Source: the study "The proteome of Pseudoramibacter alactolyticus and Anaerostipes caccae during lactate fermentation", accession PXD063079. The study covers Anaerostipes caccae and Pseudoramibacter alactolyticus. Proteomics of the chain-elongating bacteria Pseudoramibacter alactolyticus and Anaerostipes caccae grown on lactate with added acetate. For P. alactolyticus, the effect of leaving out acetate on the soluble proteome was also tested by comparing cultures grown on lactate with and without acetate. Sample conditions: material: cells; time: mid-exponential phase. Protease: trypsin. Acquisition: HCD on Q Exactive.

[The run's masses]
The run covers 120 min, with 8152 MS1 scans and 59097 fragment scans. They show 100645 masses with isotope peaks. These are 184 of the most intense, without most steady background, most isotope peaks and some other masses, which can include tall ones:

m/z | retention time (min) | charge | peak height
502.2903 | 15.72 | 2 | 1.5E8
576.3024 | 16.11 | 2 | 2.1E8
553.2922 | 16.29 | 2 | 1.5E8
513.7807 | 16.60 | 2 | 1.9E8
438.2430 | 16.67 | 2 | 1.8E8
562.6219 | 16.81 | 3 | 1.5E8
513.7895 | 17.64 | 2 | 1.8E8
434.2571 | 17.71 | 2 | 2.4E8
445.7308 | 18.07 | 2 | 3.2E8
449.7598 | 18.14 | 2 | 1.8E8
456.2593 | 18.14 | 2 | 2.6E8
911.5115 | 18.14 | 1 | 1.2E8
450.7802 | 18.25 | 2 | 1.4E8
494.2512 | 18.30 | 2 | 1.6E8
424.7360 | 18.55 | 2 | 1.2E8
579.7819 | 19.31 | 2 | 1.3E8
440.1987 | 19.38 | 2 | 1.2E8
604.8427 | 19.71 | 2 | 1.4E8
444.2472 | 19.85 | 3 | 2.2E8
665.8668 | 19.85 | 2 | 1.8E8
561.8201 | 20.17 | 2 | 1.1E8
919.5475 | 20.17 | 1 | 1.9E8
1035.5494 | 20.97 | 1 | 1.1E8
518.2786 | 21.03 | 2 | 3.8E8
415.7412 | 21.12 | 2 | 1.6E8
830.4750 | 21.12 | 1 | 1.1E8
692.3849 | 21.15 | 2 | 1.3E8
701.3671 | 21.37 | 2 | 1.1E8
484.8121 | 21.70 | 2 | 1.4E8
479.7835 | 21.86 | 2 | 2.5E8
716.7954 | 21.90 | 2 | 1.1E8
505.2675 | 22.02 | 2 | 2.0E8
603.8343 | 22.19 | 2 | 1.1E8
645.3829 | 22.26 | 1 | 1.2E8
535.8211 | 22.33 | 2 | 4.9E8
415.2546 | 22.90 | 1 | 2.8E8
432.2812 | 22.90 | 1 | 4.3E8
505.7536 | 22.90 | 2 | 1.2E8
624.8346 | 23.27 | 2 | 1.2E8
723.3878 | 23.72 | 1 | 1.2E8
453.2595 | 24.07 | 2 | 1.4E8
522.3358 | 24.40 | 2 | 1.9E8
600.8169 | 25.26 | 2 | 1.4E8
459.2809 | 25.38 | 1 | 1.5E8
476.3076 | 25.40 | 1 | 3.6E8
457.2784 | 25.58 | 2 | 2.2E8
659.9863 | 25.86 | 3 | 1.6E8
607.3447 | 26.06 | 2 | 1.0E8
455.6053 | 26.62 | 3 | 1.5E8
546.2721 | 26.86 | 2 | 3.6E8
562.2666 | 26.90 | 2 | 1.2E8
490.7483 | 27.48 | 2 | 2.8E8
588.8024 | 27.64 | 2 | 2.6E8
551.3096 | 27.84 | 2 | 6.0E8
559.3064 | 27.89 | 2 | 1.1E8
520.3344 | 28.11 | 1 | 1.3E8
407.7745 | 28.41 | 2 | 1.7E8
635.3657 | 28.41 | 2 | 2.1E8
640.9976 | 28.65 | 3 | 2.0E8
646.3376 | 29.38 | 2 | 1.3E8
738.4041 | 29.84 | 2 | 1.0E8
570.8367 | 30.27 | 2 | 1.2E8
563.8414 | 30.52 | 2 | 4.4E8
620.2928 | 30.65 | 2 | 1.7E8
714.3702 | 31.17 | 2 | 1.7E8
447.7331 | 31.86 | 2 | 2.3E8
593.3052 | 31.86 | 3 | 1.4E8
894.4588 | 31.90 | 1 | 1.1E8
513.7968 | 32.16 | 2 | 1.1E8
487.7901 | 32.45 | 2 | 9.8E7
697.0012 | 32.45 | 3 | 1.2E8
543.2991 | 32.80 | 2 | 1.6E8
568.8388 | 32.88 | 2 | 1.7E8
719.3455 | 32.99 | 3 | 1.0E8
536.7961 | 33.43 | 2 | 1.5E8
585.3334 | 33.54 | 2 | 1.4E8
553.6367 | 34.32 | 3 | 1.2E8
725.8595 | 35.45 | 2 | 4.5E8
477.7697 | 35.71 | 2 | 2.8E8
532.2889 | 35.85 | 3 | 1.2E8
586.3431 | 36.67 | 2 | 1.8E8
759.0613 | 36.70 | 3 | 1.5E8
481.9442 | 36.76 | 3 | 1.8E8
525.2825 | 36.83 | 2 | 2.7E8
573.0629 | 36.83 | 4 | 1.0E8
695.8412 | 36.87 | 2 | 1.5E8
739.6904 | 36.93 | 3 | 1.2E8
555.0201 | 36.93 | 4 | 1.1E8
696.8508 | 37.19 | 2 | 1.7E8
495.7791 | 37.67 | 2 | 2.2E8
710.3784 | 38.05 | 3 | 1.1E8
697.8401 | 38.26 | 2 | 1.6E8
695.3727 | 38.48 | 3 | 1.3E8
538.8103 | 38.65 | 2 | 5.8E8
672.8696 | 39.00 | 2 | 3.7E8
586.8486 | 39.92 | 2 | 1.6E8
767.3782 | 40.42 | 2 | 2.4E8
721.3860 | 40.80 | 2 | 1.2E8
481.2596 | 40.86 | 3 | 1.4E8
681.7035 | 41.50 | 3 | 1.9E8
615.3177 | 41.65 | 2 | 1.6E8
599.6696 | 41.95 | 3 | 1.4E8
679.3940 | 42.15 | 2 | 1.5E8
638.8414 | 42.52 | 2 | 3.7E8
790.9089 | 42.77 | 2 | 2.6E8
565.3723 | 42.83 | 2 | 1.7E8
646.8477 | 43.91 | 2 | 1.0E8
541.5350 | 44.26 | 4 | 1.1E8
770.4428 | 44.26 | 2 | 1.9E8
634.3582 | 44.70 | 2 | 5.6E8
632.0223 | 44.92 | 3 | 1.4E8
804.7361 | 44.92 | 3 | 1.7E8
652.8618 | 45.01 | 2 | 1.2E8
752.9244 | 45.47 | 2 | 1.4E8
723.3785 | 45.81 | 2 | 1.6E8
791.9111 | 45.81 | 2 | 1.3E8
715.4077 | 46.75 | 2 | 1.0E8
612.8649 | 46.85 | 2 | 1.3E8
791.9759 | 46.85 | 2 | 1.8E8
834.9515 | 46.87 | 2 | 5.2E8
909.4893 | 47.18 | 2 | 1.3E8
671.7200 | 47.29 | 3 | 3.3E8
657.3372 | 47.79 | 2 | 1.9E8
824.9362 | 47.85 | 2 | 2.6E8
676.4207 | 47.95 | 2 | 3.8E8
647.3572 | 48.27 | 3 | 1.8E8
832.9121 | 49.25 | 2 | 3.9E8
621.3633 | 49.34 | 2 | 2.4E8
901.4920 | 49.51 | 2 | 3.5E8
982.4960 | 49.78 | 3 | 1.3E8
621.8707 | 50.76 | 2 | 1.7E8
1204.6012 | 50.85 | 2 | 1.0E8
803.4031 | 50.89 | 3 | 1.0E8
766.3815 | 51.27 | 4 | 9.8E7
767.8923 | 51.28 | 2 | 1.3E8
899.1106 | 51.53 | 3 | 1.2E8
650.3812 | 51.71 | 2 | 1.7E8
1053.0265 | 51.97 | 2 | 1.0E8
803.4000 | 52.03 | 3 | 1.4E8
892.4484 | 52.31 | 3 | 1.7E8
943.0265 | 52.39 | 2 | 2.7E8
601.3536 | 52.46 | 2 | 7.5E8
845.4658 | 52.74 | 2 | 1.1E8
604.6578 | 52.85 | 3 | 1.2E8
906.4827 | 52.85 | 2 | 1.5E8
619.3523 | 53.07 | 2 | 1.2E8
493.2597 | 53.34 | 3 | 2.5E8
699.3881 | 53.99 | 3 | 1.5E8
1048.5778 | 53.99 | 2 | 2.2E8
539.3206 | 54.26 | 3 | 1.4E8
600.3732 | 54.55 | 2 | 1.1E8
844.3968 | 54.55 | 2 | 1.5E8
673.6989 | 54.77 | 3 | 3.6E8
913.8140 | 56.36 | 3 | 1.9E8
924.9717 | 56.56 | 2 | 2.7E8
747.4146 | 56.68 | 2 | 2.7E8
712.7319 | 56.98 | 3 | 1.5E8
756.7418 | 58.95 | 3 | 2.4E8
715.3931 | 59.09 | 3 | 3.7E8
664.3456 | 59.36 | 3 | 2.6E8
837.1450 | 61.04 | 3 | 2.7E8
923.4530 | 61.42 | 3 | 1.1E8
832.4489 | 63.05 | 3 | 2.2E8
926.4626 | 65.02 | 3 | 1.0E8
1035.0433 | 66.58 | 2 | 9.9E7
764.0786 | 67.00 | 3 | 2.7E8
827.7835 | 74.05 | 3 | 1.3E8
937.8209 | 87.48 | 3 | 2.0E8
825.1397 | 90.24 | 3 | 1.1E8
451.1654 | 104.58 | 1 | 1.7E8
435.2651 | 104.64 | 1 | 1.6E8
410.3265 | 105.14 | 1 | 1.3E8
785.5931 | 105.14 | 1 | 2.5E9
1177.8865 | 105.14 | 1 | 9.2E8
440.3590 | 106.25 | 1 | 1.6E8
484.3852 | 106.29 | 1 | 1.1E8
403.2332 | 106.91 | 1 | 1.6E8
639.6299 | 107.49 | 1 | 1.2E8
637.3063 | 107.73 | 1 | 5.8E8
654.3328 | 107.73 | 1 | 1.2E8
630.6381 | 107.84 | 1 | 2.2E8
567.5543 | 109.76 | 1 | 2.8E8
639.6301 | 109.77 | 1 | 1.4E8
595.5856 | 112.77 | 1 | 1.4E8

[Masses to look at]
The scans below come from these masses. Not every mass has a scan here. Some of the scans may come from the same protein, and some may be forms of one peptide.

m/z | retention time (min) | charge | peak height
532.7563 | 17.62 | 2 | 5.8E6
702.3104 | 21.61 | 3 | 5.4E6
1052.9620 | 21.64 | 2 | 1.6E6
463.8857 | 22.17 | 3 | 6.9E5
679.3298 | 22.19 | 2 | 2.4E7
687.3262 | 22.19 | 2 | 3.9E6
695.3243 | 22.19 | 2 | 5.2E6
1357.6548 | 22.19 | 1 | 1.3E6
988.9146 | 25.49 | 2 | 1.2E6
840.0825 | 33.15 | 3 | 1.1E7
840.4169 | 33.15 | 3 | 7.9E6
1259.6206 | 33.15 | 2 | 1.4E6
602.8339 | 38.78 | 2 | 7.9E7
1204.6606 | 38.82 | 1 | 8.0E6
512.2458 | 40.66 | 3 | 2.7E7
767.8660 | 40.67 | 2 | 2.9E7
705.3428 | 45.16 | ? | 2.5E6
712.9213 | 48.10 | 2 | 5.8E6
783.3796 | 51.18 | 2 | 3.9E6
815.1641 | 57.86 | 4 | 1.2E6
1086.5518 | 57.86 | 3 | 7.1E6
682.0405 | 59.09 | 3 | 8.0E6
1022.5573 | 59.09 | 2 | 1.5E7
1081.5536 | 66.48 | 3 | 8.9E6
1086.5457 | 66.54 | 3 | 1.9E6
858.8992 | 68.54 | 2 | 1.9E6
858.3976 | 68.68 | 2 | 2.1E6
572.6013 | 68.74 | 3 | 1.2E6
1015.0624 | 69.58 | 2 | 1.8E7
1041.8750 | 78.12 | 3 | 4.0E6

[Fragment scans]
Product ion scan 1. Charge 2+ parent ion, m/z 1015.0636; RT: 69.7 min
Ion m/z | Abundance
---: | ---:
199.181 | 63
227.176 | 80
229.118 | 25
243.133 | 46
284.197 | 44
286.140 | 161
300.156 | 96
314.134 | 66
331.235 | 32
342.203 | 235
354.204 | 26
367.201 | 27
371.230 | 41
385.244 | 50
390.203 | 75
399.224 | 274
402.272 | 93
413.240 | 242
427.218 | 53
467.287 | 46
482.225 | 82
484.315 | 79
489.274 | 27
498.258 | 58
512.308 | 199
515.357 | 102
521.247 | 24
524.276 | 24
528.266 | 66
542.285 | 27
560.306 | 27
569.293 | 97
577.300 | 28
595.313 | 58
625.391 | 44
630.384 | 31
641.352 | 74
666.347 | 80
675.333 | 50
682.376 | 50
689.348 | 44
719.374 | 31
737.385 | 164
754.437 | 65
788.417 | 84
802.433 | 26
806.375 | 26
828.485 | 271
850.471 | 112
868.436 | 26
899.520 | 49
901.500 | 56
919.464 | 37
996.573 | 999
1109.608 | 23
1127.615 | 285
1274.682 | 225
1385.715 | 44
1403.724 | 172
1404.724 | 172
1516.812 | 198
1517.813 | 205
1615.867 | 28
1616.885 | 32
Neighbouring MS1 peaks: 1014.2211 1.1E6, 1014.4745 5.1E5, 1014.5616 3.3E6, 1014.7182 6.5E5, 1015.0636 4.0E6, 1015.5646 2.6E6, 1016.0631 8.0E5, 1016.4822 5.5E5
Fragment assignments:
199.181	a(2)
227.176	b(2)
229.118	internal LD
243.133	internal LE
284.197	internal AVL
286.140	internal DAV
300.156	internal LDA
314.134	internal PTD
331.235	y(3)
342.203	b(3)
367.201	internal PAPT
385.244	y(4)-NH3
390.203	internal LEF
399.224	internal LDAV
402.272	y(4)
413.240	b(4)
427.218	internal PTDI
482.225	internal PAPTD
484.315	a(5)
489.274	internal VLEF
498.258	internal PTDIA
512.308	b(5)
515.357	y(5)
521.247	internal LEFM
569.293	internal PTDIAA
595.313	internal PAPTDI
625.391	b(6)
630.384	y(6)
754.437	b(7)
828.485	y(8)
899.520	y(9)
901.500	b(8)
996.573	y(10)
1109.608	y(11)-H2O
1127.615	y(11)
1274.682	y(12)
1385.715	y(13)-H2O
1403.724	y(13)
1404.724	y(13)+i
1516.812	y(14)
1517.813	y(14)+i
1615.867	y(15)
Putative peptide: LLDAVLEFMPAPTDIAAIK as its M+1 isotope (0.99)
From: Elongation factor G (fusA, B0MHE9, Anaerostipes caccae)

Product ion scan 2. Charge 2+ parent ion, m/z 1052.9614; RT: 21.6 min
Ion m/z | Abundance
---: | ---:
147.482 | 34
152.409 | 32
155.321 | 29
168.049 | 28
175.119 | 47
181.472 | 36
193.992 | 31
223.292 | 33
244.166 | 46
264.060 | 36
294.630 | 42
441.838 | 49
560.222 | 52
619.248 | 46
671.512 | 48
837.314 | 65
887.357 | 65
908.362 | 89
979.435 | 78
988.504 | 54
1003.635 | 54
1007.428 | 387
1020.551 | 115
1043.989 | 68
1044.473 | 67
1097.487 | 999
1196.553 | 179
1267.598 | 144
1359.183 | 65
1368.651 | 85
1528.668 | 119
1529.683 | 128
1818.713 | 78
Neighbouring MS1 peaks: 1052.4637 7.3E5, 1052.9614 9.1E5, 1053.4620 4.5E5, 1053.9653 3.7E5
Fragment assignments:
175.119	y(1)
837.314	b(7)
887.357	y(7)
908.362	b(8)
979.435	a(9)
1007.428	b(9)
1097.487	y(9)
1196.553	y(10)
1267.598	y(11)
1368.651	y(12)
1528.668	y(13)
1529.683	y(13)+i
Putative peptide: KGTC(cam)EC(cam)TAVPIC(cam)C(cam)GTAYR as its M+1 isotope (0.90)
From: Elongation factor G (fusA, B0MHE9, Anaerostipes caccae)

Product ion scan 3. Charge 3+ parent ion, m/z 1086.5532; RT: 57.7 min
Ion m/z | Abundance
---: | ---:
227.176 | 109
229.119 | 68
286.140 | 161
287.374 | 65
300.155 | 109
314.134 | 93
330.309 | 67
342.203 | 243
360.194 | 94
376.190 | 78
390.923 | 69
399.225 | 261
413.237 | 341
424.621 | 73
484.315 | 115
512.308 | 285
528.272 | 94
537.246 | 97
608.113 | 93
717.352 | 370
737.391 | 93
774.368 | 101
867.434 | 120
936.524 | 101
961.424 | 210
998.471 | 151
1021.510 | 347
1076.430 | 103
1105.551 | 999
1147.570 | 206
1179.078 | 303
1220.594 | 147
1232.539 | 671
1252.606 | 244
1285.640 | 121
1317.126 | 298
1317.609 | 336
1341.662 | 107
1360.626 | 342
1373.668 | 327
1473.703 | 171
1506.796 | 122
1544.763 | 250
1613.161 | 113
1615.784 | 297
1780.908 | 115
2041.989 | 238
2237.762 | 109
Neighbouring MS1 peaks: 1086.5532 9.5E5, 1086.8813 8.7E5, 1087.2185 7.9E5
Fragment assignments:
227.176	b(2)
229.119	internal LD
286.140	internal DAV
300.155	internal LDA
314.134	internal PTD
342.203	b(3)
399.225	internal LDAV
413.237	b(4)
484.315	a(5)
512.308	b(5)
528.272	y(4)-H2O
717.352	y(6)
961.424	y(8)
1021.510	y(19)²⁺
1105.551	y(21)²⁺
1179.078	y(22)²⁺
1232.539	y(11)
1252.606	y(23)²⁺
1317.126	y(24)²⁺
1341.662	y(25)-CH4SO²⁺
1360.626	y(12)
1373.668	y(25)²⁺
1473.703	y(13)
1544.763	y(14)
1615.784	y(15)
2041.989	y(19)
Putative peptide: LLDAVLEFM(ox)PAPTDIAAIKGVDEDGNEIER (0.99)
From: Elongation factor G (fusA, B0MHE9, Anaerostipes caccae)

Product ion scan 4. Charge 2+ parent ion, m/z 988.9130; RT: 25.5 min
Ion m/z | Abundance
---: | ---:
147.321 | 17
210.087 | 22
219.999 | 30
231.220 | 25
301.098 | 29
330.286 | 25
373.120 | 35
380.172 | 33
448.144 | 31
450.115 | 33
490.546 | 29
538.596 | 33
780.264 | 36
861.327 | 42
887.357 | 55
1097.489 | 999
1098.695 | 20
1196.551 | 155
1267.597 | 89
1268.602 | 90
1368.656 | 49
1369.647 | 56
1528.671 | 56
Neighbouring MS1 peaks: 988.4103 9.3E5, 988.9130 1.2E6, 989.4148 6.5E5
Fragment assignments:
301.098	b(3)-H2O
448.144	b(4)
450.115	internal C(cam)EC(cam)
780.264	b(7)
861.327	b(8)-H2O
887.357	y(7)
1097.489	y(9)
1196.551	y(10)
1267.597	y(11)
1268.602	y(11)+i
1368.656	y(12)
1528.671	y(13)
Putative peptide: GTC(cam)EC(cam)TAVPIC(cam)C(cam)GTAYR as its M+1 isotope (0.90)
From: Elongation factor G (fusA, B0MHE9, Anaerostipes caccae)

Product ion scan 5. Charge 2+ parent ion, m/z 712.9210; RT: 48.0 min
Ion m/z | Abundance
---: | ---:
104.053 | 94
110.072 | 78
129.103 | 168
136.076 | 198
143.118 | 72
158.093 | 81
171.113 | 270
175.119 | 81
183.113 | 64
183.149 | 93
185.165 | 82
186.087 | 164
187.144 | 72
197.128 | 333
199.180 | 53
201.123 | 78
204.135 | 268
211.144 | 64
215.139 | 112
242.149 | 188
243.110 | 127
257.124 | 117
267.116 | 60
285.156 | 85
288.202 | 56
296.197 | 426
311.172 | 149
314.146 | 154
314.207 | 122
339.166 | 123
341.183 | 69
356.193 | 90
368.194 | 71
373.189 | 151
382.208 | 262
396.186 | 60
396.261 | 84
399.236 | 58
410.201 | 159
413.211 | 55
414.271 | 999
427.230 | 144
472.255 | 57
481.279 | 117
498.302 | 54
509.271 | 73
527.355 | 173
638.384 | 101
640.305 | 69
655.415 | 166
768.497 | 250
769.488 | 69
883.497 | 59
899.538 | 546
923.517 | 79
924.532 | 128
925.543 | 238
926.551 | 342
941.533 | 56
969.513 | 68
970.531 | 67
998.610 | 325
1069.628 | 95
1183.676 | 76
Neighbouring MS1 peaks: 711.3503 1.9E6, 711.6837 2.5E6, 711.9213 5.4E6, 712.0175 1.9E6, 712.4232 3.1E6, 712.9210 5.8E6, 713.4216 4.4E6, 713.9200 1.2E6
Fragment assignments:
104.053	Imm-M
129.103	y(1)-H2O
143.118	a(2)
158.093	internal AN-CO
171.113	b(2)
183.149	internal LP-CO
186.087	internal AN
204.135	y(2)
211.144	internal LP
242.149	b(3)
243.110	internal GAN
257.124	internal ANA
285.156	internal NAV
314.146	internal GANA
339.166	b(4)-NH3
356.193	b(4)
373.189	internal MIQ
396.261	y(4)-H2O
399.236	a(5)
410.201	b(5)-NH3
414.271	y(4)
427.230	b(5)
509.271	b(6)-NH3
527.355	y(5)
638.384	y(6)-NH3
655.415	y(6)
768.497	y(7)
899.538	y(8)
998.610	y(9)
1183.676	y(11)
Putative peptide: LGANAVMIQLPIGK (0.99)
From: Elongation factor G (fusA, B0MHE9, Anaerostipes caccae)

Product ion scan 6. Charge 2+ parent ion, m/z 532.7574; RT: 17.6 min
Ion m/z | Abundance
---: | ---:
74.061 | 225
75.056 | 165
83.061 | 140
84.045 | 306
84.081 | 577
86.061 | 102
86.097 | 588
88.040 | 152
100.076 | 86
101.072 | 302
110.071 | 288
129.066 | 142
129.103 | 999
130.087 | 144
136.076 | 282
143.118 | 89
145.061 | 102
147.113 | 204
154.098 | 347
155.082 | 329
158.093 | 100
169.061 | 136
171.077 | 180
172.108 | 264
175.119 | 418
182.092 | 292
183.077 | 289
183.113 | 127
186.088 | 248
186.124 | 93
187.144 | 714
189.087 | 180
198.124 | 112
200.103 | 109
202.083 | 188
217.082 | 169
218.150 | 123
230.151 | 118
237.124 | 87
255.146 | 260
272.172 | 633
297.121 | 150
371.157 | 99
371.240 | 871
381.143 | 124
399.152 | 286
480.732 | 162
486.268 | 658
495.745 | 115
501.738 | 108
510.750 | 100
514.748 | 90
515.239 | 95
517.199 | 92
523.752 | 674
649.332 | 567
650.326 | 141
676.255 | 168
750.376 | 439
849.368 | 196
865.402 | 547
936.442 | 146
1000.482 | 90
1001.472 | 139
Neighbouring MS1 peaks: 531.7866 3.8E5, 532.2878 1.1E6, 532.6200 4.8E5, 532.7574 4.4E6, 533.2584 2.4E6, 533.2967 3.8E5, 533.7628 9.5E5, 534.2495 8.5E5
Fragment assignments:
74.061	Imm-T
84.045	Imm-Q-NH3
88.040	Imm-D
101.072	a(1)
136.076	Imm-Y
158.093	y(1)-NH3
172.108	a(2)
175.119	y(1)
182.092	b(2)-H2O
183.077	b(2)-NH3
189.087	internal DT-CO
200.103	b(2)
217.082	internal DT
255.146	y(2)-NH3
272.172	y(2)
297.121	b(3)-H2O
371.240	y(3)
399.152	b(4)-NH3
486.268	y(4)
523.752	precursor-H2O²⁺
649.332	y(5)
676.255	b(6)-H2O
750.376	y(6)
865.402	y(7)
936.442	y(8)
Putative peptide: QADTYDVPR (0.99)
From: Elongation factor G (fusA, B0MHE9, Anaerostipes caccae)

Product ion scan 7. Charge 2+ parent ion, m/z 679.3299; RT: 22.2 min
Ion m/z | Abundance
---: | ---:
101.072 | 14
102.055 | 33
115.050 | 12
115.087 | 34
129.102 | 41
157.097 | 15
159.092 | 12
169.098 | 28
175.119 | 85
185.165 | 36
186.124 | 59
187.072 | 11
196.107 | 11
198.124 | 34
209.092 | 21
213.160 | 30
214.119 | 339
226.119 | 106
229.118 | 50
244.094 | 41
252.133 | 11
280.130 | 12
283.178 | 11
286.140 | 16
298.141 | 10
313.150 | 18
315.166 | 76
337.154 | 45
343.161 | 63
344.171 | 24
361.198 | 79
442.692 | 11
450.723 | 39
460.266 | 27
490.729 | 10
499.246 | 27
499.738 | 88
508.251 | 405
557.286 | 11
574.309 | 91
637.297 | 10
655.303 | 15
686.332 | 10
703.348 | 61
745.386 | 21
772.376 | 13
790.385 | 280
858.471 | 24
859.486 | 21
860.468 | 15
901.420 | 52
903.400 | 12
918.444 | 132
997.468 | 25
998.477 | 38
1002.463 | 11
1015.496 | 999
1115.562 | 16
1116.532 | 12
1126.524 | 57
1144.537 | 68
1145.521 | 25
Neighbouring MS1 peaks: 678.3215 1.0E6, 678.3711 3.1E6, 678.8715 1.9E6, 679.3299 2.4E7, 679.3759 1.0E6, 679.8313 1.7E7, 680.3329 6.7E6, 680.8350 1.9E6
Fragment assignments:
101.072	Imm-Q
102.055	Imm-E
115.050	b(2)
129.102	internal GV-CO
157.097	internal GV
159.092	Imm-W
175.119	y(1)
186.124	a(3)
196.107	b(3)-H2O
198.124	internal PQ-CO
214.119	b(3)
226.119	internal PQ
229.118	internal VE
244.094	internal EN
286.140	internal GVE
313.150	internal PQS
315.166	a(4)
343.161	b(4)
344.171	y(2)-NH3
361.198	y(2)
450.723	y(7)-H2O²⁺
460.266	y(3)
499.246	y(8)-H2O²⁺
499.738	y(8)-NH3²⁺
508.251	y(8)²⁺
557.286	y(4)-NH3
574.309	y(4)
637.297	b(7)-H2O
655.303	b(7)
686.332	y(5)-NH3
703.348	y(5)
772.376	y(6)-H2O
790.385	y(6)
901.420	y(7)-NH3
918.444	y(7)
998.477	y(8)-NH3
1015.496	y(8)
1126.524	y(9)-H2O
1144.537	y(9)
Putative peptide: GGVEPQSENVWR (0.99)
From: Elongation factor G (fusA, B0MHE9, Anaerostipes caccae)

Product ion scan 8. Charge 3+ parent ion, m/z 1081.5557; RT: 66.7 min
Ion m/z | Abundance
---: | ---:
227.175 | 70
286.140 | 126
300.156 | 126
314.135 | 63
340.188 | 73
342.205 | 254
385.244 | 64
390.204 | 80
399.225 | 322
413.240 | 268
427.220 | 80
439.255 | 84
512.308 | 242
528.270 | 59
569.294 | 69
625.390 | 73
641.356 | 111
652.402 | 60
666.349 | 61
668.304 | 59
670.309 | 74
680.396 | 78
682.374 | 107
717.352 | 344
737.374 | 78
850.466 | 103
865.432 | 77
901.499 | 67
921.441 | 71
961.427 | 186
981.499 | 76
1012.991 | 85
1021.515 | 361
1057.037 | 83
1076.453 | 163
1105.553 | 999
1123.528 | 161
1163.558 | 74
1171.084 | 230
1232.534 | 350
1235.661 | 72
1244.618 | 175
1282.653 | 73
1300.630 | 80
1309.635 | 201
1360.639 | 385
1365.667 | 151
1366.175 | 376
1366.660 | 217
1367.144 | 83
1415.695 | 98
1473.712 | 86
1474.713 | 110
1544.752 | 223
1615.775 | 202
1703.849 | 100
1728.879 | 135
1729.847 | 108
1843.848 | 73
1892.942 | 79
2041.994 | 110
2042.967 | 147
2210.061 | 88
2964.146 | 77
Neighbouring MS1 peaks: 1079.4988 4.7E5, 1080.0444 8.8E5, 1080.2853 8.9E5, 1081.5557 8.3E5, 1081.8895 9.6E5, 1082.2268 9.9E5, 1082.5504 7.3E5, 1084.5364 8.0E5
Fragment assignments:
227.175	b(2)
286.140	internal DAV
300.156	internal LDA
314.135	internal PTD
342.205	b(3)
385.244	a(4)
390.204	internal LEF
399.225	internal LDAV
413.240	b(4)
427.220	internal PTDI
512.308	b(5)
528.270	y(4)-H2O
569.294	internal PTDIAA
625.390	b(6)
717.352	y(6)
737.374	y(13)²⁺
901.499	b(8)
961.427	y(8)
1012.991	y(19)-NH3²⁺
1021.515	y(19)²⁺
1057.037	y(20)²⁺
1076.453	y(9)
1105.553	y(21)²⁺
1171.084	y(22)²⁺
1232.534	y(11)
1244.618	y(23)²⁺
1282.653	b(25)-H2O²⁺
1300.630	y(24)-NH3²⁺
1360.639	y(12)
1365.667	y(25)²⁺
1366.175	y(25)²⁺+i
1473.712	y(13)
1474.713	y(13)+i
1544.752	y(14)
1615.775	y(15)
1728.879	y(16)
2041.994	y(19)
2210.061	y(21)
Putative peptide: LLDAVLEFMPAPTDIAAIKGVDEDGNEIER as its M+1 isotope (0.99)
From: Elongation factor G (fusA, B0MHE9, Anaerostipes caccae)

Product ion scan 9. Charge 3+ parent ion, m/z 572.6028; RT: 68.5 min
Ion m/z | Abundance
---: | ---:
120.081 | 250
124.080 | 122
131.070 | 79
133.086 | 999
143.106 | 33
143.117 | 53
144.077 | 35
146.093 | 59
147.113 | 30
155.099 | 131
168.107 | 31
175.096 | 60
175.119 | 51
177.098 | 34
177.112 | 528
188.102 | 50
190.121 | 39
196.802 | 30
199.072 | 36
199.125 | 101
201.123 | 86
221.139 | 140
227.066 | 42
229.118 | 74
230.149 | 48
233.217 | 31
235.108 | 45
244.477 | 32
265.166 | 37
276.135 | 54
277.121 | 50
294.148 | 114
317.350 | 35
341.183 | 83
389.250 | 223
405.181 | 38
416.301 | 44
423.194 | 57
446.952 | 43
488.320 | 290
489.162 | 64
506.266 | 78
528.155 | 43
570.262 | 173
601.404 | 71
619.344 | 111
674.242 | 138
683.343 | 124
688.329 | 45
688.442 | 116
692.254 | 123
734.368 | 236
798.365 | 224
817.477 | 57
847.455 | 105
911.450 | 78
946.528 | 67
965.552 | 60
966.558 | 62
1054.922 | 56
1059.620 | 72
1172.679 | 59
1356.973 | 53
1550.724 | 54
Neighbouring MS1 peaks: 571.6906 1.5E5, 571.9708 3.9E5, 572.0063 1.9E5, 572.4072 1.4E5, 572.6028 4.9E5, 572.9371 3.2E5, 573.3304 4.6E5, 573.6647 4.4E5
Fragment assignments:
120.081	Imm-F
147.113	y(1)
227.066	b(2)-H2O
230.149	y(2)-CH4SO
277.121	y(2)-NH3
294.148	y(2)
405.181	y(3)-H2O
423.194	y(3)
489.162	b(4)-H2O
570.262	y(4)
619.344	y(5)-CH4SO
674.242	b(6)-H2O
683.343	y(5)
692.254	b(6)
734.368	y(6)-CH4SO
798.365	y(6)
847.455	y(7)-CH4SO
911.450	y(7)
Putative peptide: EDDFQGIIDLFEM(ox)K (0.99)
From: Elongation factor G (fusA, B0MHE9, Anaerostipes caccae)

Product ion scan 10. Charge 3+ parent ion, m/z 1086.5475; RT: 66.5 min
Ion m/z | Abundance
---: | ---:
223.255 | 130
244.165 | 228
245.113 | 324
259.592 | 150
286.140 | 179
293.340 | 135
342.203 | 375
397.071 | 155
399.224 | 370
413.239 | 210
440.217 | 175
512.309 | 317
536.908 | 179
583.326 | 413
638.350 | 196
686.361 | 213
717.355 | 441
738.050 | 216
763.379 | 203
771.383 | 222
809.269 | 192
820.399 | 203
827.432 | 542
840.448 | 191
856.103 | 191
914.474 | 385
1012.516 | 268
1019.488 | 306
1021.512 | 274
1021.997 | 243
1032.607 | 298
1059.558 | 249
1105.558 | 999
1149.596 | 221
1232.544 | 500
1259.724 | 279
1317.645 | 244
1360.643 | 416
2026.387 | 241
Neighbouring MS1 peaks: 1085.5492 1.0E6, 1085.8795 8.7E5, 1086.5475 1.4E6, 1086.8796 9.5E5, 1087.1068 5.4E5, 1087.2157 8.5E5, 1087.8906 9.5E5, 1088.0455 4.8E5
The same precursor as scan 3, but 9 min later. Recurring here: scan 3's b(3), b(4), b(5), y(6), y(11), y(12), y(19)²⁺ and y(21)²⁺.
Fragment assignments:
286.140	internal DAV
342.203	b(3)
399.224	internal LDAV
413.239	b(4)
512.309	b(5)
717.355	y(6)
1012.516	y(19)-H2O²⁺
1021.512	y(19)²⁺
1105.558	y(21)²⁺
1232.544	y(11)
1360.643	y(12)
Putative peptide: LLDAVLEFM(ox)PAPTDIAAIKGVDEDGNEIER (0.90)
From: Elongation factor G (fusA, B0MHE9, Anaerostipes caccae)

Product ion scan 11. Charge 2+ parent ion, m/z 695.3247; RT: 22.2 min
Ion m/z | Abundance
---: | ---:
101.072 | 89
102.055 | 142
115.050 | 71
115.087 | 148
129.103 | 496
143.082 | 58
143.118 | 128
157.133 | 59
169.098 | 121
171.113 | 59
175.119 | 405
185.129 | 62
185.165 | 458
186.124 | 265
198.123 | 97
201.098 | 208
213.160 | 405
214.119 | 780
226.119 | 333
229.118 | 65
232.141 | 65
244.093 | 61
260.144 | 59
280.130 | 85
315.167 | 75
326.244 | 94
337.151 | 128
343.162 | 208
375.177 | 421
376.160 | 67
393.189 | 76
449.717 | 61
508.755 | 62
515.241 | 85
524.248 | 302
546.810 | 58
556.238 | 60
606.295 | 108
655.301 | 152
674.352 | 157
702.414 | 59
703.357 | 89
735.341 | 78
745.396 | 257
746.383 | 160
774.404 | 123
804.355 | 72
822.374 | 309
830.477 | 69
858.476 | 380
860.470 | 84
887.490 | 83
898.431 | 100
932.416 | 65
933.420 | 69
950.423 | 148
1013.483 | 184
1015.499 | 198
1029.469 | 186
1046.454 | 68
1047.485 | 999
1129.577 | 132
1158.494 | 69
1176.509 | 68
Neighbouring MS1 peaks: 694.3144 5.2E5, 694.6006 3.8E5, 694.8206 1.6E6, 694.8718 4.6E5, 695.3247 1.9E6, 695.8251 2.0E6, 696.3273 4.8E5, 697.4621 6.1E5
Relative to scan 7, this peptide measures about 31.99 Da heavier. Recurring here: scan 7's b(2), b(3), b(4), b(7) and y(1). Moved by the same mass: scan 7's y(2) to 393.189, y(4) to 606.295, y(5) to 735.341, y(6) to 822.374, y(7) to 950.423.
Fragment assignments:
101.072	Imm-Q
102.055	Imm-E
115.050	b(2)
175.119	y(1)
186.124	a(3)
198.123	internal PQ-CO
214.119	b(3)
226.119	internal PQ
229.118	internal VE
244.093	internal EN
315.167	a(4)
343.162	b(4)
375.177	y(2)-H2O
376.160	y(2)-NH3
393.189	y(2)
515.241	y(8)-H2O²⁺
524.248	y(8)²⁺
556.238	internal PQSEN
606.295	y(4)
655.301	b(7)
735.341	y(5)
804.355	y(6)-H2O
822.374	y(6)
932.416	y(7)-H2O
933.420	y(7)-H2O+i
950.423	y(7)
1029.469	y(8)-H2O
1047.485	y(8)
Putative peptide: GGVEPQSENVW(diox)R (0.90)
From: Elongation factor G (fusA, B0MHE9, Anaerostipes caccae)

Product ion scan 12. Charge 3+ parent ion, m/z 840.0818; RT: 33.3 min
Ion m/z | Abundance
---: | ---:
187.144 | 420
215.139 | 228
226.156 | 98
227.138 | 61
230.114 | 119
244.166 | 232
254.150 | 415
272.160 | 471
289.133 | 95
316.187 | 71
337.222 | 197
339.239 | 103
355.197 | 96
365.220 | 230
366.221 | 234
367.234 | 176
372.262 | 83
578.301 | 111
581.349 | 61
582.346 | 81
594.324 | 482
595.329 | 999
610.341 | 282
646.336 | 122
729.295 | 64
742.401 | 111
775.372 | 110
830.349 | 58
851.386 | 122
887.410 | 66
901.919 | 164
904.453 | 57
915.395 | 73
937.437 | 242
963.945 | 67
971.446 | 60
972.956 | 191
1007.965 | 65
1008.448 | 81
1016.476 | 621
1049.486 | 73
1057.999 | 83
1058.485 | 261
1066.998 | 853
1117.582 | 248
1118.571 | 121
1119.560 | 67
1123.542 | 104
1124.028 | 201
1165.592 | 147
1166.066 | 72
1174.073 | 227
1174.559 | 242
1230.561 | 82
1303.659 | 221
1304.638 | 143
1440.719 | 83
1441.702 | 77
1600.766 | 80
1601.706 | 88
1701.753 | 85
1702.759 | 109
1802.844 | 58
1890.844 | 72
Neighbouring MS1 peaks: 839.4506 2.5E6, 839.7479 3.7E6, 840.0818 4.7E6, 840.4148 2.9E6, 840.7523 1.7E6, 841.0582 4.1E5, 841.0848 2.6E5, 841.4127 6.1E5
Fragment assignments:
187.144	internal IT-CO
215.139	internal IT
226.156	y(2)-H2O
227.138	y(2)-NH3
230.114	internal SAA
244.166	y(2)
254.150	b(3)-H2O
272.160	b(3)
289.133	internal C(cam)K
316.187	internal TIT
367.234	b(4)-H2O
372.262	y(3)
646.336	y(5)
775.372	y(6)
851.386	y(13)²⁺
901.919	y(14)²⁺
937.437	y(15)²⁺
963.945	y(16)-H2O²⁺
972.956	y(16)²⁺
1007.965	y(17)-NH3²⁺
1016.476	y(17)²⁺
1057.999	y(18)-H2O²⁺
1058.485	y(18)-NH3²⁺
1066.998	y(18)²⁺
1117.582	y(9)
1123.542	y(19)²⁺
1174.073	y(20)²⁺
1303.659	y(10)
1440.719	y(11)
1600.766	y(12)
1701.753	y(13)
1702.759	y(13)+i
1802.844	y(14)
Putative peptide: GITITSAATTC(cam)HWTLQENC(cam)KPK as its M+1 isotope (0.99)
From: Elongation factor G (fusA, B0MHE9, Anaerostipes caccae)

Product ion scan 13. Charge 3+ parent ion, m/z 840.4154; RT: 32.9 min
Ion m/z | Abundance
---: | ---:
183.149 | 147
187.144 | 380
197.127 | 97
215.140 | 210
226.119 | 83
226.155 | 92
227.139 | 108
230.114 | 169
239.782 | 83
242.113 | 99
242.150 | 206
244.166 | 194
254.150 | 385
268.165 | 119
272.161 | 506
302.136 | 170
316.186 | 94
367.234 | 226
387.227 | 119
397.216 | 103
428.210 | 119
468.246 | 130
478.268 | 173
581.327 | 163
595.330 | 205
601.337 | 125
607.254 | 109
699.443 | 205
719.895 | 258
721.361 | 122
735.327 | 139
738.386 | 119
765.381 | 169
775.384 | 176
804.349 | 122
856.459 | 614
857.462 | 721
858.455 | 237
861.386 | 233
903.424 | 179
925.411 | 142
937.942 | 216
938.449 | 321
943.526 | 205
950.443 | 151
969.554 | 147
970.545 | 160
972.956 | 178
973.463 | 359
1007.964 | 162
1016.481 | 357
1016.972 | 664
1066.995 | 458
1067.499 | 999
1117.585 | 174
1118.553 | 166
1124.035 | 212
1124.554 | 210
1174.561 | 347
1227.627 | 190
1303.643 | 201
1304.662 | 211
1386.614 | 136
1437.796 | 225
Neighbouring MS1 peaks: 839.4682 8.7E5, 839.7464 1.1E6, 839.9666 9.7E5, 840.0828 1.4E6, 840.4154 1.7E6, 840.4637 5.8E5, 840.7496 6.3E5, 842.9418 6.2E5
Fragment assignments:
226.155	y(2)-H2O
227.139	y(2)-NH3
230.114	internal SAA
244.166	y(2)
254.150	b(3)-H2O
272.161	b(3)
316.186	internal TIT
367.234	b(4)-H2O
775.384	y(6)
903.424	y(7)
972.956	y(16)²⁺
973.463	y(16)²⁺+i
1007.964	y(17)-NH3²⁺
1016.481	y(17)²⁺
1066.995	y(18)²⁺
1067.499	y(18)²⁺+i
1117.585	y(9)
1303.643	y(10)
Putative peptide: GITITSAATTC(cam)HWTLQENC(cam)KPK as its M+2 isotope (0.85); else none of these (0.15)
From: Elongation factor G (fusA, B0MHE9, Anaerostipes caccae)

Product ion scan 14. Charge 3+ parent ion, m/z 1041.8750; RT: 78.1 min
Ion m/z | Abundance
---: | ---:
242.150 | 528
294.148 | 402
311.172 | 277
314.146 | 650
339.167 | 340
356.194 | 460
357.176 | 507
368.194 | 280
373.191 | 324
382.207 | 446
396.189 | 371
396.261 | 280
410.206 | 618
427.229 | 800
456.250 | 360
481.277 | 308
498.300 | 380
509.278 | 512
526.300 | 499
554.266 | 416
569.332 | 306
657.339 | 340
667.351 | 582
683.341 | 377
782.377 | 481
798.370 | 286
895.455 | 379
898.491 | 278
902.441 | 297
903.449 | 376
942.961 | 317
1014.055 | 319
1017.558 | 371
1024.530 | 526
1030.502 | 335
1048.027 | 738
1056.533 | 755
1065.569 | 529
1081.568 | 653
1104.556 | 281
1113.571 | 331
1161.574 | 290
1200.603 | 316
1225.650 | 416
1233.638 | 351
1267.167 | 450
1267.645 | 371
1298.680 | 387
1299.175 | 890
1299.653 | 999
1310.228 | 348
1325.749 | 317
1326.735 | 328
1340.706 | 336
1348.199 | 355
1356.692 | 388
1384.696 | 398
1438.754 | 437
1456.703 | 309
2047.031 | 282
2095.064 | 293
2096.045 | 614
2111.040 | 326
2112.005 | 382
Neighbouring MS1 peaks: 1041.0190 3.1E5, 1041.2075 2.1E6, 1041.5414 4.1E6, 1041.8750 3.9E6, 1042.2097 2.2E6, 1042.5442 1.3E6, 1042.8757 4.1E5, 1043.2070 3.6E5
Fragment assignments:
242.150	b(3)
314.146	internal GANA
339.167	b(4)-NH3
356.194	b(4)
396.261	internal PIGK
410.206	b(5)-NH3
427.229	b(5)
509.278	b(6)-NH3
526.300	b(6)
554.266	y(4)
667.351	y(5)
782.377	y(6)
895.455	y(7)
942.961	y(16)²⁺
1048.027	y(18)²⁺
1065.569	y(9)
1104.556	y(19)²⁺
1340.706	y(11)
1348.199	y(23)²⁺
2095.064	y(18)
2096.045	b(20)-H2O
Putative peptide: LGANAVM(ox)IQLPIGKEDDFQGIIDLFEMK as its M+2 isotope (0.50); else LGANAVMIQLP(ox)IGKEDDFQGIIDLFEMK as its M+2 isotope (0.35)
The doubt is over which residue is modified.
From: Elongation factor G (fusA, B0MHE9, Anaerostipes caccae)

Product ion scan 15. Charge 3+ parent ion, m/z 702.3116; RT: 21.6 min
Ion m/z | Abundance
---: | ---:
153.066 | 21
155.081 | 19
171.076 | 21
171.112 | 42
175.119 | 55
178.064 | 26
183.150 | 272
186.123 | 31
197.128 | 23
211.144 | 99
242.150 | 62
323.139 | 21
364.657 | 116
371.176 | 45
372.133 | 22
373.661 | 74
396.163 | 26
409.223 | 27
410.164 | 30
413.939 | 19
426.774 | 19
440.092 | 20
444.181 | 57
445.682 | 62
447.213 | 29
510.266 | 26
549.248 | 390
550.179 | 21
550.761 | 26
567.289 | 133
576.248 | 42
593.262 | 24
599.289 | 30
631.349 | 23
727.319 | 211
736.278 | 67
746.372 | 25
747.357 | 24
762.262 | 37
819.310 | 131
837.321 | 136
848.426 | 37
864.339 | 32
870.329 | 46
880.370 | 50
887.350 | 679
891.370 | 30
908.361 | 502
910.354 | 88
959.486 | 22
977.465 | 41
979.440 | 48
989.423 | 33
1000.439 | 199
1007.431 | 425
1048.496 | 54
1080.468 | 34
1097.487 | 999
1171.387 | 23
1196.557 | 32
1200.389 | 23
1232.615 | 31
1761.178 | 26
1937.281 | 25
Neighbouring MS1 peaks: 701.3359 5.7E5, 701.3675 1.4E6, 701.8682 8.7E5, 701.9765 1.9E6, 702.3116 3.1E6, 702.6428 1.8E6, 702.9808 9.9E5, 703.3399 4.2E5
Fragment assignments:
171.112	internal AV
175.119	y(1)
183.150	internal PI-CO
186.123	b(2)
197.128	internal VP
211.144	internal PI
371.176	internal PIC(cam)
409.223	y(3)
410.164	b(7)-H2O²⁺
444.181	y(7)²⁺
445.682	b(8)-H2O²⁺
510.266	y(4)
549.248	y(9)²⁺
567.289	y(5)
576.248	b(5)
727.319	y(6)
736.278	b(6)
819.310	b(7)-H2O
837.321	b(7)
870.329	y(7)-NH3
880.370	a(8)
887.350	y(7)
908.361	b(8)
979.440	a(9)
989.423	b(9)-H2O
1000.439	y(8)
1007.431	b(9)
1080.468	y(9)-NH3
1097.487	y(9)
1196.557	y(10)
Putative peptide: KGTC(cam)EC(cam)TAVPIC(cam)C(cam)GTAYR as its M+1 isotope (0.99)
From: Elongation factor G (fusA, B0MHE9, Anaerostipes caccae)

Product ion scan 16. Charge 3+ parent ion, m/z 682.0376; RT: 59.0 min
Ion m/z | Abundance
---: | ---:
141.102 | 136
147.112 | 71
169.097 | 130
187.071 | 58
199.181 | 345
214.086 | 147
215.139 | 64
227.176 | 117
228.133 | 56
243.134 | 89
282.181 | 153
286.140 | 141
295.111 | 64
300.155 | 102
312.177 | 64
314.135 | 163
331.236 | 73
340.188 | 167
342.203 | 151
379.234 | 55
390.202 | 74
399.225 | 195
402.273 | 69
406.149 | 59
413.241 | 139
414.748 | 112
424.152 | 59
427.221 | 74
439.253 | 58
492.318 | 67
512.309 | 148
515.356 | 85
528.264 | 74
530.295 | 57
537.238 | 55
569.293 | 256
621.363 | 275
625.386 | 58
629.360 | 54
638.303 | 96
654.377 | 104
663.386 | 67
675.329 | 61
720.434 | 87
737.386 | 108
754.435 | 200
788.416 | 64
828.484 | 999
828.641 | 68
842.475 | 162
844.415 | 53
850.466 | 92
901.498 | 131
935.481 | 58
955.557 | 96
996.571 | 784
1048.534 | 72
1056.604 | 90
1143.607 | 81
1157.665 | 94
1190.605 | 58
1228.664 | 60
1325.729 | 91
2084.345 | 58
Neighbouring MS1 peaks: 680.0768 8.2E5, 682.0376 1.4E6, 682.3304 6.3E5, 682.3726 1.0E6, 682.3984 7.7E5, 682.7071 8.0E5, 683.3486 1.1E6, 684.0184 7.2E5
Against scan 10, the neutral mass is about 1213.53 Da lighter. Recurring here: scan 10's b(3), b(4) and b(5). Shifted by that mass, divided by the ion's charge: that scan's y(12) to 147.112 (y(1) here), y(19)²⁺ to 414.748 (y(8)²⁺ here).
Fragment assignments:
141.102	internal PA-CO
147.112	y(1)
169.097	internal PA
187.071	internal DA
199.181	a(2)
215.139	internal LE-CO
227.176	b(2)
243.134	internal LE
286.140	internal DAV
295.111	internal FM(ox)
300.155	internal LDA
314.135	internal PTD
331.236	y(3)
342.203	b(3)
390.202	internal LEF
399.225	internal LDAV
402.273	y(4)
413.241	b(4)
414.748	y(8)²⁺
424.152	internal EFM(ox)
427.221	internal PTDI
512.309	b(5)
515.356	y(5)
537.238	internal LEFM(ox)
569.293	internal PTDIAA
625.386	b(6)
754.435	b(7)
828.484	y(8)
901.498	b(8)
996.571	y(10)
1048.534	b(9)
1143.607	y(11)
Putative peptide: LLDAVLEFM(ox)PAPTDIAAIK (0.90)
From: Elongation factor G (fusA, B0MHE9, Anaerostipes caccae)

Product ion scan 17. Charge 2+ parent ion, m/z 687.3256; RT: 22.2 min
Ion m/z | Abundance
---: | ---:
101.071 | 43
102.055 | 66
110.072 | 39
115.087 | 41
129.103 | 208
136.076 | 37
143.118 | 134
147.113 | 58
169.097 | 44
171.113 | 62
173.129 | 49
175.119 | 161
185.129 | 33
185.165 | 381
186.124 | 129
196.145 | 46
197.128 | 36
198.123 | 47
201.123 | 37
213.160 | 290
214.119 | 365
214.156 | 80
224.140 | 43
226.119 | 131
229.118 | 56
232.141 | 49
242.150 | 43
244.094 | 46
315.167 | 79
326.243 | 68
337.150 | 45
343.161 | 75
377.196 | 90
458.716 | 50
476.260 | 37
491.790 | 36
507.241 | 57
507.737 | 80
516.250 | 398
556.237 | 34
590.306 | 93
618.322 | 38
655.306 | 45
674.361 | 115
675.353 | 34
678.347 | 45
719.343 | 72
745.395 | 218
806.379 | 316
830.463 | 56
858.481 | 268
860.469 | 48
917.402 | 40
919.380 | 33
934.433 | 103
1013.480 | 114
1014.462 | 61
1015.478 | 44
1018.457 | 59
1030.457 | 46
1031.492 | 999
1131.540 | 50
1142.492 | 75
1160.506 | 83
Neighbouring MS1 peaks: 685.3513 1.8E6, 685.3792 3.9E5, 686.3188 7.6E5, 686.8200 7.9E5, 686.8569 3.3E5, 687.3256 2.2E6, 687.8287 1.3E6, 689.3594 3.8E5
Against scan 7, the neutral mass is about 15.99 Da heavier. The peaks in common include scan 7's b(3), b(4), b(7) and y(1). Moved by the same mass: scan 7's y(2) to 377.196, y(3) to 476.260, y(4) to 590.306, y(5) to 719.343, y(6) to 806.379.
Fragment assignments:
101.071	Imm-Q
102.055	Imm-E
175.119	y(1)
186.124	a(3)
198.123	internal PQ-CO
201.123	internal VE-CO
214.119	b(3)
226.119	internal PQ
229.118	internal VE
244.094	internal EN
315.167	a(4)
343.161	b(4)
377.196	y(2)
458.716	y(7)-H2O²⁺
476.260	y(3)
507.241	y(8)-H2O²⁺
507.737	y(8)-NH3²⁺
516.250	y(8)²⁺
556.237	internal PQSEN
590.306	y(4)
655.306	b(7)
719.343	y(5)
806.379	y(6)
917.402	y(7)-NH3
934.433	y(7)
1013.480	y(8)-H2O
1014.462	y(8)-NH3
1031.492	y(8)
Putative peptide: GGVEPQSENVW(ox)R (0.90)
From: Elongation factor G (fusA, B0MHE9, Anaerostipes caccae)

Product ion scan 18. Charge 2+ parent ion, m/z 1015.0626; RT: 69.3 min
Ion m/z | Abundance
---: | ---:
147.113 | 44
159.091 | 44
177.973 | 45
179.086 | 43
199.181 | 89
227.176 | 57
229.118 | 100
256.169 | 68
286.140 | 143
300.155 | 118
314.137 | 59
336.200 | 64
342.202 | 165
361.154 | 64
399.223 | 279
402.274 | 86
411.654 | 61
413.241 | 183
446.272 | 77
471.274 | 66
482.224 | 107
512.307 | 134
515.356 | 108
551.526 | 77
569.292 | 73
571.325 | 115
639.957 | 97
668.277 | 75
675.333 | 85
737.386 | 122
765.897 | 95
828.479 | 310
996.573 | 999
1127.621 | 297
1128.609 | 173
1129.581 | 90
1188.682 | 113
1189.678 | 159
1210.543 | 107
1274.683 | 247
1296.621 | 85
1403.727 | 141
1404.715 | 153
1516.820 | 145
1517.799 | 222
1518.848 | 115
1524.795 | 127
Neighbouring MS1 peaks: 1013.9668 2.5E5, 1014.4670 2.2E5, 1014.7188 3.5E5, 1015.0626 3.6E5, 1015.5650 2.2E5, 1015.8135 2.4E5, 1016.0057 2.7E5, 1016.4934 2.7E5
Fragment assignments:
147.113	y(1)
199.181	a(2)
227.176	b(2)
229.118	internal LD
286.140	internal DAV
300.155	internal LDA
314.137	internal PTD
342.202	b(3)
399.223	internal LDAV
402.274	y(4)
413.241	b(4)
482.224	internal PAPTD
512.307	b(5)
515.356	y(5)
569.292	internal PTDIAA
828.479	y(8)
996.573	y(10)
1127.621	y(11)
1129.581	b(10)
1274.683	y(12)
1403.727	y(13)
1516.820	y(14)
Putative peptide: LLDAVLEFMPAPTDIAAIK as its M+1 isotope (0.99)
From: Elongation factor G (fusA, B0MHE9, Anaerostipes caccae)

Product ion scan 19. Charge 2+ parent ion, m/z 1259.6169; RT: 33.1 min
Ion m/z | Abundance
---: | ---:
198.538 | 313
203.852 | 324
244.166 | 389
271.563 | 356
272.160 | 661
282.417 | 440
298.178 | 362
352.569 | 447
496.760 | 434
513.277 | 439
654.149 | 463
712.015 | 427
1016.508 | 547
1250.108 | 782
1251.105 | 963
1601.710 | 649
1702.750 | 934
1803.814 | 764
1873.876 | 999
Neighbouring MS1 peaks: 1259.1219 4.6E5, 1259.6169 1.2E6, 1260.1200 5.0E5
Fragment assignments:
244.166	y(2)
272.160	b(3)
1016.508	y(8)
1250.108	precursor-H2O²⁺
1873.876	y(15)
Putative peptide: GITITSAATTC(cam)HWTLQENC(cam)KPK as its M+1 isotope (0.25); else GITITSAATTC(cam)HWTLQEN(deam)C(cam)KPK (0.20); else GITITSAATTC(cam)HWTLQ(deam)ENC(cam)KPK (0.15); else none of these (0.40)
A deamidated peptide is hard to tell from a heavier isotope of the unmodified one.
From: Elongation factor G (fusA, B0MHE9, Anaerostipes caccae), if the peptide is right

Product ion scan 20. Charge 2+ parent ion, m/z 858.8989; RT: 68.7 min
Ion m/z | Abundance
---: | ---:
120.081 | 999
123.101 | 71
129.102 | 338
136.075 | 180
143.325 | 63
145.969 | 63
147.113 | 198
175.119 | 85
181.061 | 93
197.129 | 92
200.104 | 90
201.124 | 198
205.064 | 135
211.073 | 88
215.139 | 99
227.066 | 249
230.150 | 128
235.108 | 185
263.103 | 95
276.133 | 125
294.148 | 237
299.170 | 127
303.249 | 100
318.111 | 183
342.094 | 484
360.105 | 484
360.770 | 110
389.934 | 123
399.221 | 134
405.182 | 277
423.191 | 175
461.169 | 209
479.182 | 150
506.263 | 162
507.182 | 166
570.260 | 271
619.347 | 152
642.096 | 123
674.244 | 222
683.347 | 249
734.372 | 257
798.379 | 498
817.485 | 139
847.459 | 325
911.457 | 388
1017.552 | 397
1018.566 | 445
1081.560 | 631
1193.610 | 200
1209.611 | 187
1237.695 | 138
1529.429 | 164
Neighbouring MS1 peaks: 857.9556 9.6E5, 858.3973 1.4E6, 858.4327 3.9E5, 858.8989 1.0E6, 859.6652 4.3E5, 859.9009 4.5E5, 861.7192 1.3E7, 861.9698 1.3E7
Fragment assignments:
120.081	Imm-F
129.102	y(1)-H2O
147.113	y(1)
227.066	b(2)-H2O
230.150	y(2)-CH4SO
235.108	internal DF-CO
263.103	internal DF
276.133	internal FQ
294.148	y(2)
299.170	internal QGI
342.094	b(3)-H2O
360.105	b(3)
399.221	internal GIID
405.182	y(3)-H2O
423.191	y(3)
506.263	y(4)-CH4SO
570.260	y(4)
619.347	y(5)-CH4SO
674.244	b(6)-H2O
683.347	y(5)
734.372	y(6)-CH4SO
798.379	y(6)
847.459	y(7)-CH4SO
911.457	y(7)
1081.560	y(9)
1209.611	y(10)
Putative peptide: EDDFQGIIDLFEM(ox)K as its M+1 isotope (0.99)
From: Elongation factor G (fusA, B0MHE9, Anaerostipes caccae)

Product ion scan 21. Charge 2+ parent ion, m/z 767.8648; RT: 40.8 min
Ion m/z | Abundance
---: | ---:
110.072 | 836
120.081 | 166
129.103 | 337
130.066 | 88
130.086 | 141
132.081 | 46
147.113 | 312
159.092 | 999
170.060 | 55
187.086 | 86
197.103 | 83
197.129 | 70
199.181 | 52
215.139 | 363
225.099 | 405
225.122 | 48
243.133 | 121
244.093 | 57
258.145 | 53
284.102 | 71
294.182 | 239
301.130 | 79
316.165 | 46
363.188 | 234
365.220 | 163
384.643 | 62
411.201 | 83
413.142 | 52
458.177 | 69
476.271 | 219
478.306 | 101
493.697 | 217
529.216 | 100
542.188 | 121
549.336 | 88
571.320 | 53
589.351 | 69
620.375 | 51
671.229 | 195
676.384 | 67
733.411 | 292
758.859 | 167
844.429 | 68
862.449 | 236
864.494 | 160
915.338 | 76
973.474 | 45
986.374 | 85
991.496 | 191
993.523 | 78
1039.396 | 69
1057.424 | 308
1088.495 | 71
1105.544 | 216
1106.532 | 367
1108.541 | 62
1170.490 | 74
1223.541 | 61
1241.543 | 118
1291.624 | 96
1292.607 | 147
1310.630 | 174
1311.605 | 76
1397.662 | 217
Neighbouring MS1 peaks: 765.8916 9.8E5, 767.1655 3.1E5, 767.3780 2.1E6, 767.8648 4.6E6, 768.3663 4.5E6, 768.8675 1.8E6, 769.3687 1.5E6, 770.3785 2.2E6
Fragment assignments:
110.072	Imm-H
120.081	Imm-F
129.103	y(1)-H2O
130.086	y(1)-NH3
147.113	y(1)
197.103	a(2)
225.099	b(2)
294.182	y(2)
316.165	internal PFA
365.220	y(3)
384.643	b(7)²⁺
458.177	b(8)²⁺
478.306	y(4)
493.697	b(9)²⁺
529.216	b(10)²⁺
542.188	b(5)
549.336	y(5)
620.375	y(6)
671.229	b(6)
758.859	precursor-H2O²⁺
864.494	y(8)
915.338	b(8)
986.374	b(9)
1039.396	b(10)-H2O
1057.424	b(10)
1170.490	b(11)
1223.541	b(12)-H2O
1241.543	b(12)
1292.607	y(12)-H2O
1310.630	y(12)
1397.662	y(13)
Putative peptide: HSSDDEPFAALAFK (0.99)
From: Elongation factor G (fusA, B0MHE9, Anaerostipes caccae)
Further peaks fit a co-eluting peptide: ELWNEEGSILSEK (2+), giving b(2) 243.133, y(3) 363.188, y(4) 476.271, y(6) 676.384, y(7) 733.411, y(8) 862.449, y(9) 991.496, y(10) 1105.544, y(11) 1291.624

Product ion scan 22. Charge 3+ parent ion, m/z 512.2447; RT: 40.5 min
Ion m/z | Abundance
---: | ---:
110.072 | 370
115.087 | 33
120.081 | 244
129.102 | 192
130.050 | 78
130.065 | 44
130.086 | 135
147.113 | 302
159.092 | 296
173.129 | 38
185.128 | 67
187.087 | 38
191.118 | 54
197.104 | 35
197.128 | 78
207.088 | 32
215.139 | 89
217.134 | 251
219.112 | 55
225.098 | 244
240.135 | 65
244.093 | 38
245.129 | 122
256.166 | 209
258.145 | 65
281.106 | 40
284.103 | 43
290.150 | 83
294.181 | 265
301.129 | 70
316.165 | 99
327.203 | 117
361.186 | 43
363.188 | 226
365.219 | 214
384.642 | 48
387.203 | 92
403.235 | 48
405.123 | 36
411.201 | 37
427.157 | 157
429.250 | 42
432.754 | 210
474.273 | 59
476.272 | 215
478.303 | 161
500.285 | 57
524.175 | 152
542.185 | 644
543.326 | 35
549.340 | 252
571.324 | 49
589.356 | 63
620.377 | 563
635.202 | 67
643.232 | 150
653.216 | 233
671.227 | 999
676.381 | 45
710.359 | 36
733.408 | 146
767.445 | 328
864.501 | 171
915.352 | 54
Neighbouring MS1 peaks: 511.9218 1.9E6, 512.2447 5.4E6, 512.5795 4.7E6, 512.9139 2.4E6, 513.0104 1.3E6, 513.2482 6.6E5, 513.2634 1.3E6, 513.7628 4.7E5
Same neutral mass as scan 21, in a different charge state and at about the same time. The peaks in common include scan 21's b(8), y(1), y(2), y(3), y(4), y(5), y(6) and y(8).
Fragment assignments:
110.072	Imm-H
120.081	Imm-F
129.102	y(1)-H2O
130.086	y(1)-NH3
147.113	y(1)
185.128	internal AL
191.118	internal FA-CO
197.104	a(2)
207.088	b(2)-H2O
217.134	internal PF-CO
219.112	internal FA
225.098	b(2)
245.129	internal PF
256.166	internal AAL
290.150	internal FAA
294.181	y(2)
316.165	internal PFA
327.203	internal AALA
365.219	y(3)
384.642	b(7)²⁺
387.203	internal PFAA
403.235	internal FAAL
405.123	internal SSDD
427.157	b(4)
432.754	y(8)²⁺
478.303	y(4)
500.285	internal PFAAL
524.175	b(5)-H2O
542.185	b(5)
549.340	y(5)
571.324	internal PFAALA
620.377	y(6)
643.232	a(6)
653.216	b(6)-H2O
671.227	b(6)
767.445	y(7)
864.501	y(8)
915.352	b(8)
Putative peptide: HSSDDEPFAALAFK (0.99)
From: Elongation factor G (fusA, B0MHE9, Anaerostipes caccae)
Further peaks fit a co-eluting peptide: ELWNEEGSILSEK (3+), giving y(3) 363.188, y(4) 476.272, y(5) 589.356, y(7) 733.408

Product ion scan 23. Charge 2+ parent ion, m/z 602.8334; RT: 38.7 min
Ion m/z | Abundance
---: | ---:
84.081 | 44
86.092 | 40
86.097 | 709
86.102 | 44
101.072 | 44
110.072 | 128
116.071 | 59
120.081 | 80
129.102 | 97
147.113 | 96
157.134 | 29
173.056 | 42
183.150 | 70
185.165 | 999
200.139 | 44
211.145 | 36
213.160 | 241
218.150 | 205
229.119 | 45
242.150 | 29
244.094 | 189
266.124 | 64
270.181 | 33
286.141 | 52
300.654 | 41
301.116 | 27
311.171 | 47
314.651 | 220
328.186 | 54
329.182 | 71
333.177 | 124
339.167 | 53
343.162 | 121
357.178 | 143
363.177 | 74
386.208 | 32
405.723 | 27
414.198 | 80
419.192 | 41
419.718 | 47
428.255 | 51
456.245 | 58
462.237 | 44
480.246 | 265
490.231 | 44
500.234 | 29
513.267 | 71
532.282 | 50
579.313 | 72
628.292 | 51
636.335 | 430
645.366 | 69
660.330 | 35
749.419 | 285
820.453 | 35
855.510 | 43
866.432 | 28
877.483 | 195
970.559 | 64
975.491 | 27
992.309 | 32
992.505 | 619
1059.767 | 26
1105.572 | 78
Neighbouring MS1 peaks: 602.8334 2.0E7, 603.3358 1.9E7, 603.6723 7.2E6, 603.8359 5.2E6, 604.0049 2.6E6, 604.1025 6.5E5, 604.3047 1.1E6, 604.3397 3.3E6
Fragment assignments:
84.081	Imm-K-NH3
86.097	Imm-L/I
120.081	Imm-F
129.102	y(1)-H2O
147.113	y(1)
173.056	internal DG
185.165	a(2)
200.139	y(2)-H2O
213.160	b(2)
218.150	y(2)
229.119	internal LD
242.150	internal GAI
244.094	internal DGA
270.181	internal IGV
286.141	internal LDG
328.186	b(3)
333.177	y(3)
357.178	internal LDGA
419.192	internal GVFD
456.245	b(5)
462.237	y(4)-H2O
480.246	y(4)
579.313	y(5)
636.335	y(6)
749.419	y(7)
820.453	y(8)
877.483	y(9)
992.505	y(10)
Putative peptide: VLDGAIGVFDAK (0.99)
From: Elongation factor G (fusA, B0MHE9, Anaerostipes caccae)

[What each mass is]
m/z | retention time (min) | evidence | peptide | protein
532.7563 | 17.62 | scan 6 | QADTYDVPR | fusA
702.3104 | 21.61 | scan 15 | KGTC(cam)EC(cam)TAVPIC(cam)C(cam)GTAYR as its M+1 isotope | fusA
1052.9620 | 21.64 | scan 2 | KGTC(cam)EC(cam)TAVPIC(cam)C(cam)GTAYR as its M+1 isotope | fusA
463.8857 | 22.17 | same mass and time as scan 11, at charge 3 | GGVEPQSENVW(diox)R | fusA
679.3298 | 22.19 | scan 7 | GGVEPQSENVWR | fusA
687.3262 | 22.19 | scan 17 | GGVEPQSENVW(ox)R | fusA
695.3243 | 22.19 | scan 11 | GGVEPQSENVW(diox)R | fusA
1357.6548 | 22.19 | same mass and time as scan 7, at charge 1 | GGVEPQSENVWR | fusA
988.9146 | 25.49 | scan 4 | GTC(cam)EC(cam)TAVPIC(cam)C(cam)GTAYR as its M+1 isotope | fusA
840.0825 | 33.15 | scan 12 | GITITSAATTC(cam)HWTLQENC(cam)KPK as its M+1 isotope | fusA
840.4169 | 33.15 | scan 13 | GITITSAATTC(cam)HWTLQENC(cam)KPK as its M+2 isotope | fusA
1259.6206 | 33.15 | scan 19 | GITITSAATTC(cam)HWTLQENC(cam)KPK as its M+1 isotope (only a guess) | fusA, if the peptide is right
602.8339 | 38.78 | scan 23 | VLDGAIGVFDAK | fusA
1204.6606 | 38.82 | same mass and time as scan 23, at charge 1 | VLDGAIGVFDAK | fusA
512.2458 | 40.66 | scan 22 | HSSDDEPFAALAFK | fusA
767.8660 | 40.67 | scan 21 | HSSDDEPFAALAFK | fusA
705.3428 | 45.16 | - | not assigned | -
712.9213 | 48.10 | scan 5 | LGANAVMIQLPIGK | fusA
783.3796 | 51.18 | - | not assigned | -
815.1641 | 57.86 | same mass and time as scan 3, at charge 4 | LLDAVLEFM(ox)PAPTDIAAIKGVDEDGNEIER | fusA
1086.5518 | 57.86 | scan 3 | LLDAVLEFM(ox)PAPTDIAAIKGVDEDGNEIER | fusA
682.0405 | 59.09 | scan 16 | LLDAVLEFM(ox)PAPTDIAAIK | fusA
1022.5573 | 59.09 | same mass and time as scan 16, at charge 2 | LLDAVLEFM(ox)PAPTDIAAIK | fusA
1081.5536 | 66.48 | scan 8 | LLDAVLEFMPAPTDIAAIKGVDEDGNEIER as its M+1 isotope | fusA
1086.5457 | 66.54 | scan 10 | LLDAVLEFM(ox)PAPTDIAAIKGVDEDGNEIER | fusA
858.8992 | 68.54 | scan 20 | EDDFQGIIDLFEM(ox)K as its M+1 isotope | fusA
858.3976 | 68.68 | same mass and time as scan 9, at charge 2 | EDDFQGIIDLFEM(ox)K | fusA
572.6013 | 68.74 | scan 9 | EDDFQGIIDLFEM(ox)K | fusA
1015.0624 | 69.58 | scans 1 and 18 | LLDAVLEFMPAPTDIAAIK as its M+1 isotope | fusA
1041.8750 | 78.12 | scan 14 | LGANAVM(ox)IQLPIGKEDDFQGIIDLFEMK as its M+2 isotope (site uncertain) | fusA

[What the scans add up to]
- Scans 1, 2, 3, 4, 5, 6, 7, 8, 9, 10, 11, 12, 13, 14, 15, 16, 17, 18, 20, 21, 22 and 23: 12 peptides of Elongation factor G (fusA, B0MHE9, Anaerostipes caccae). These scans cover residues 45-66, 95-127, 152-179, 243-260 and 267-310 of its 689 residues. Scan 19 may belong here too.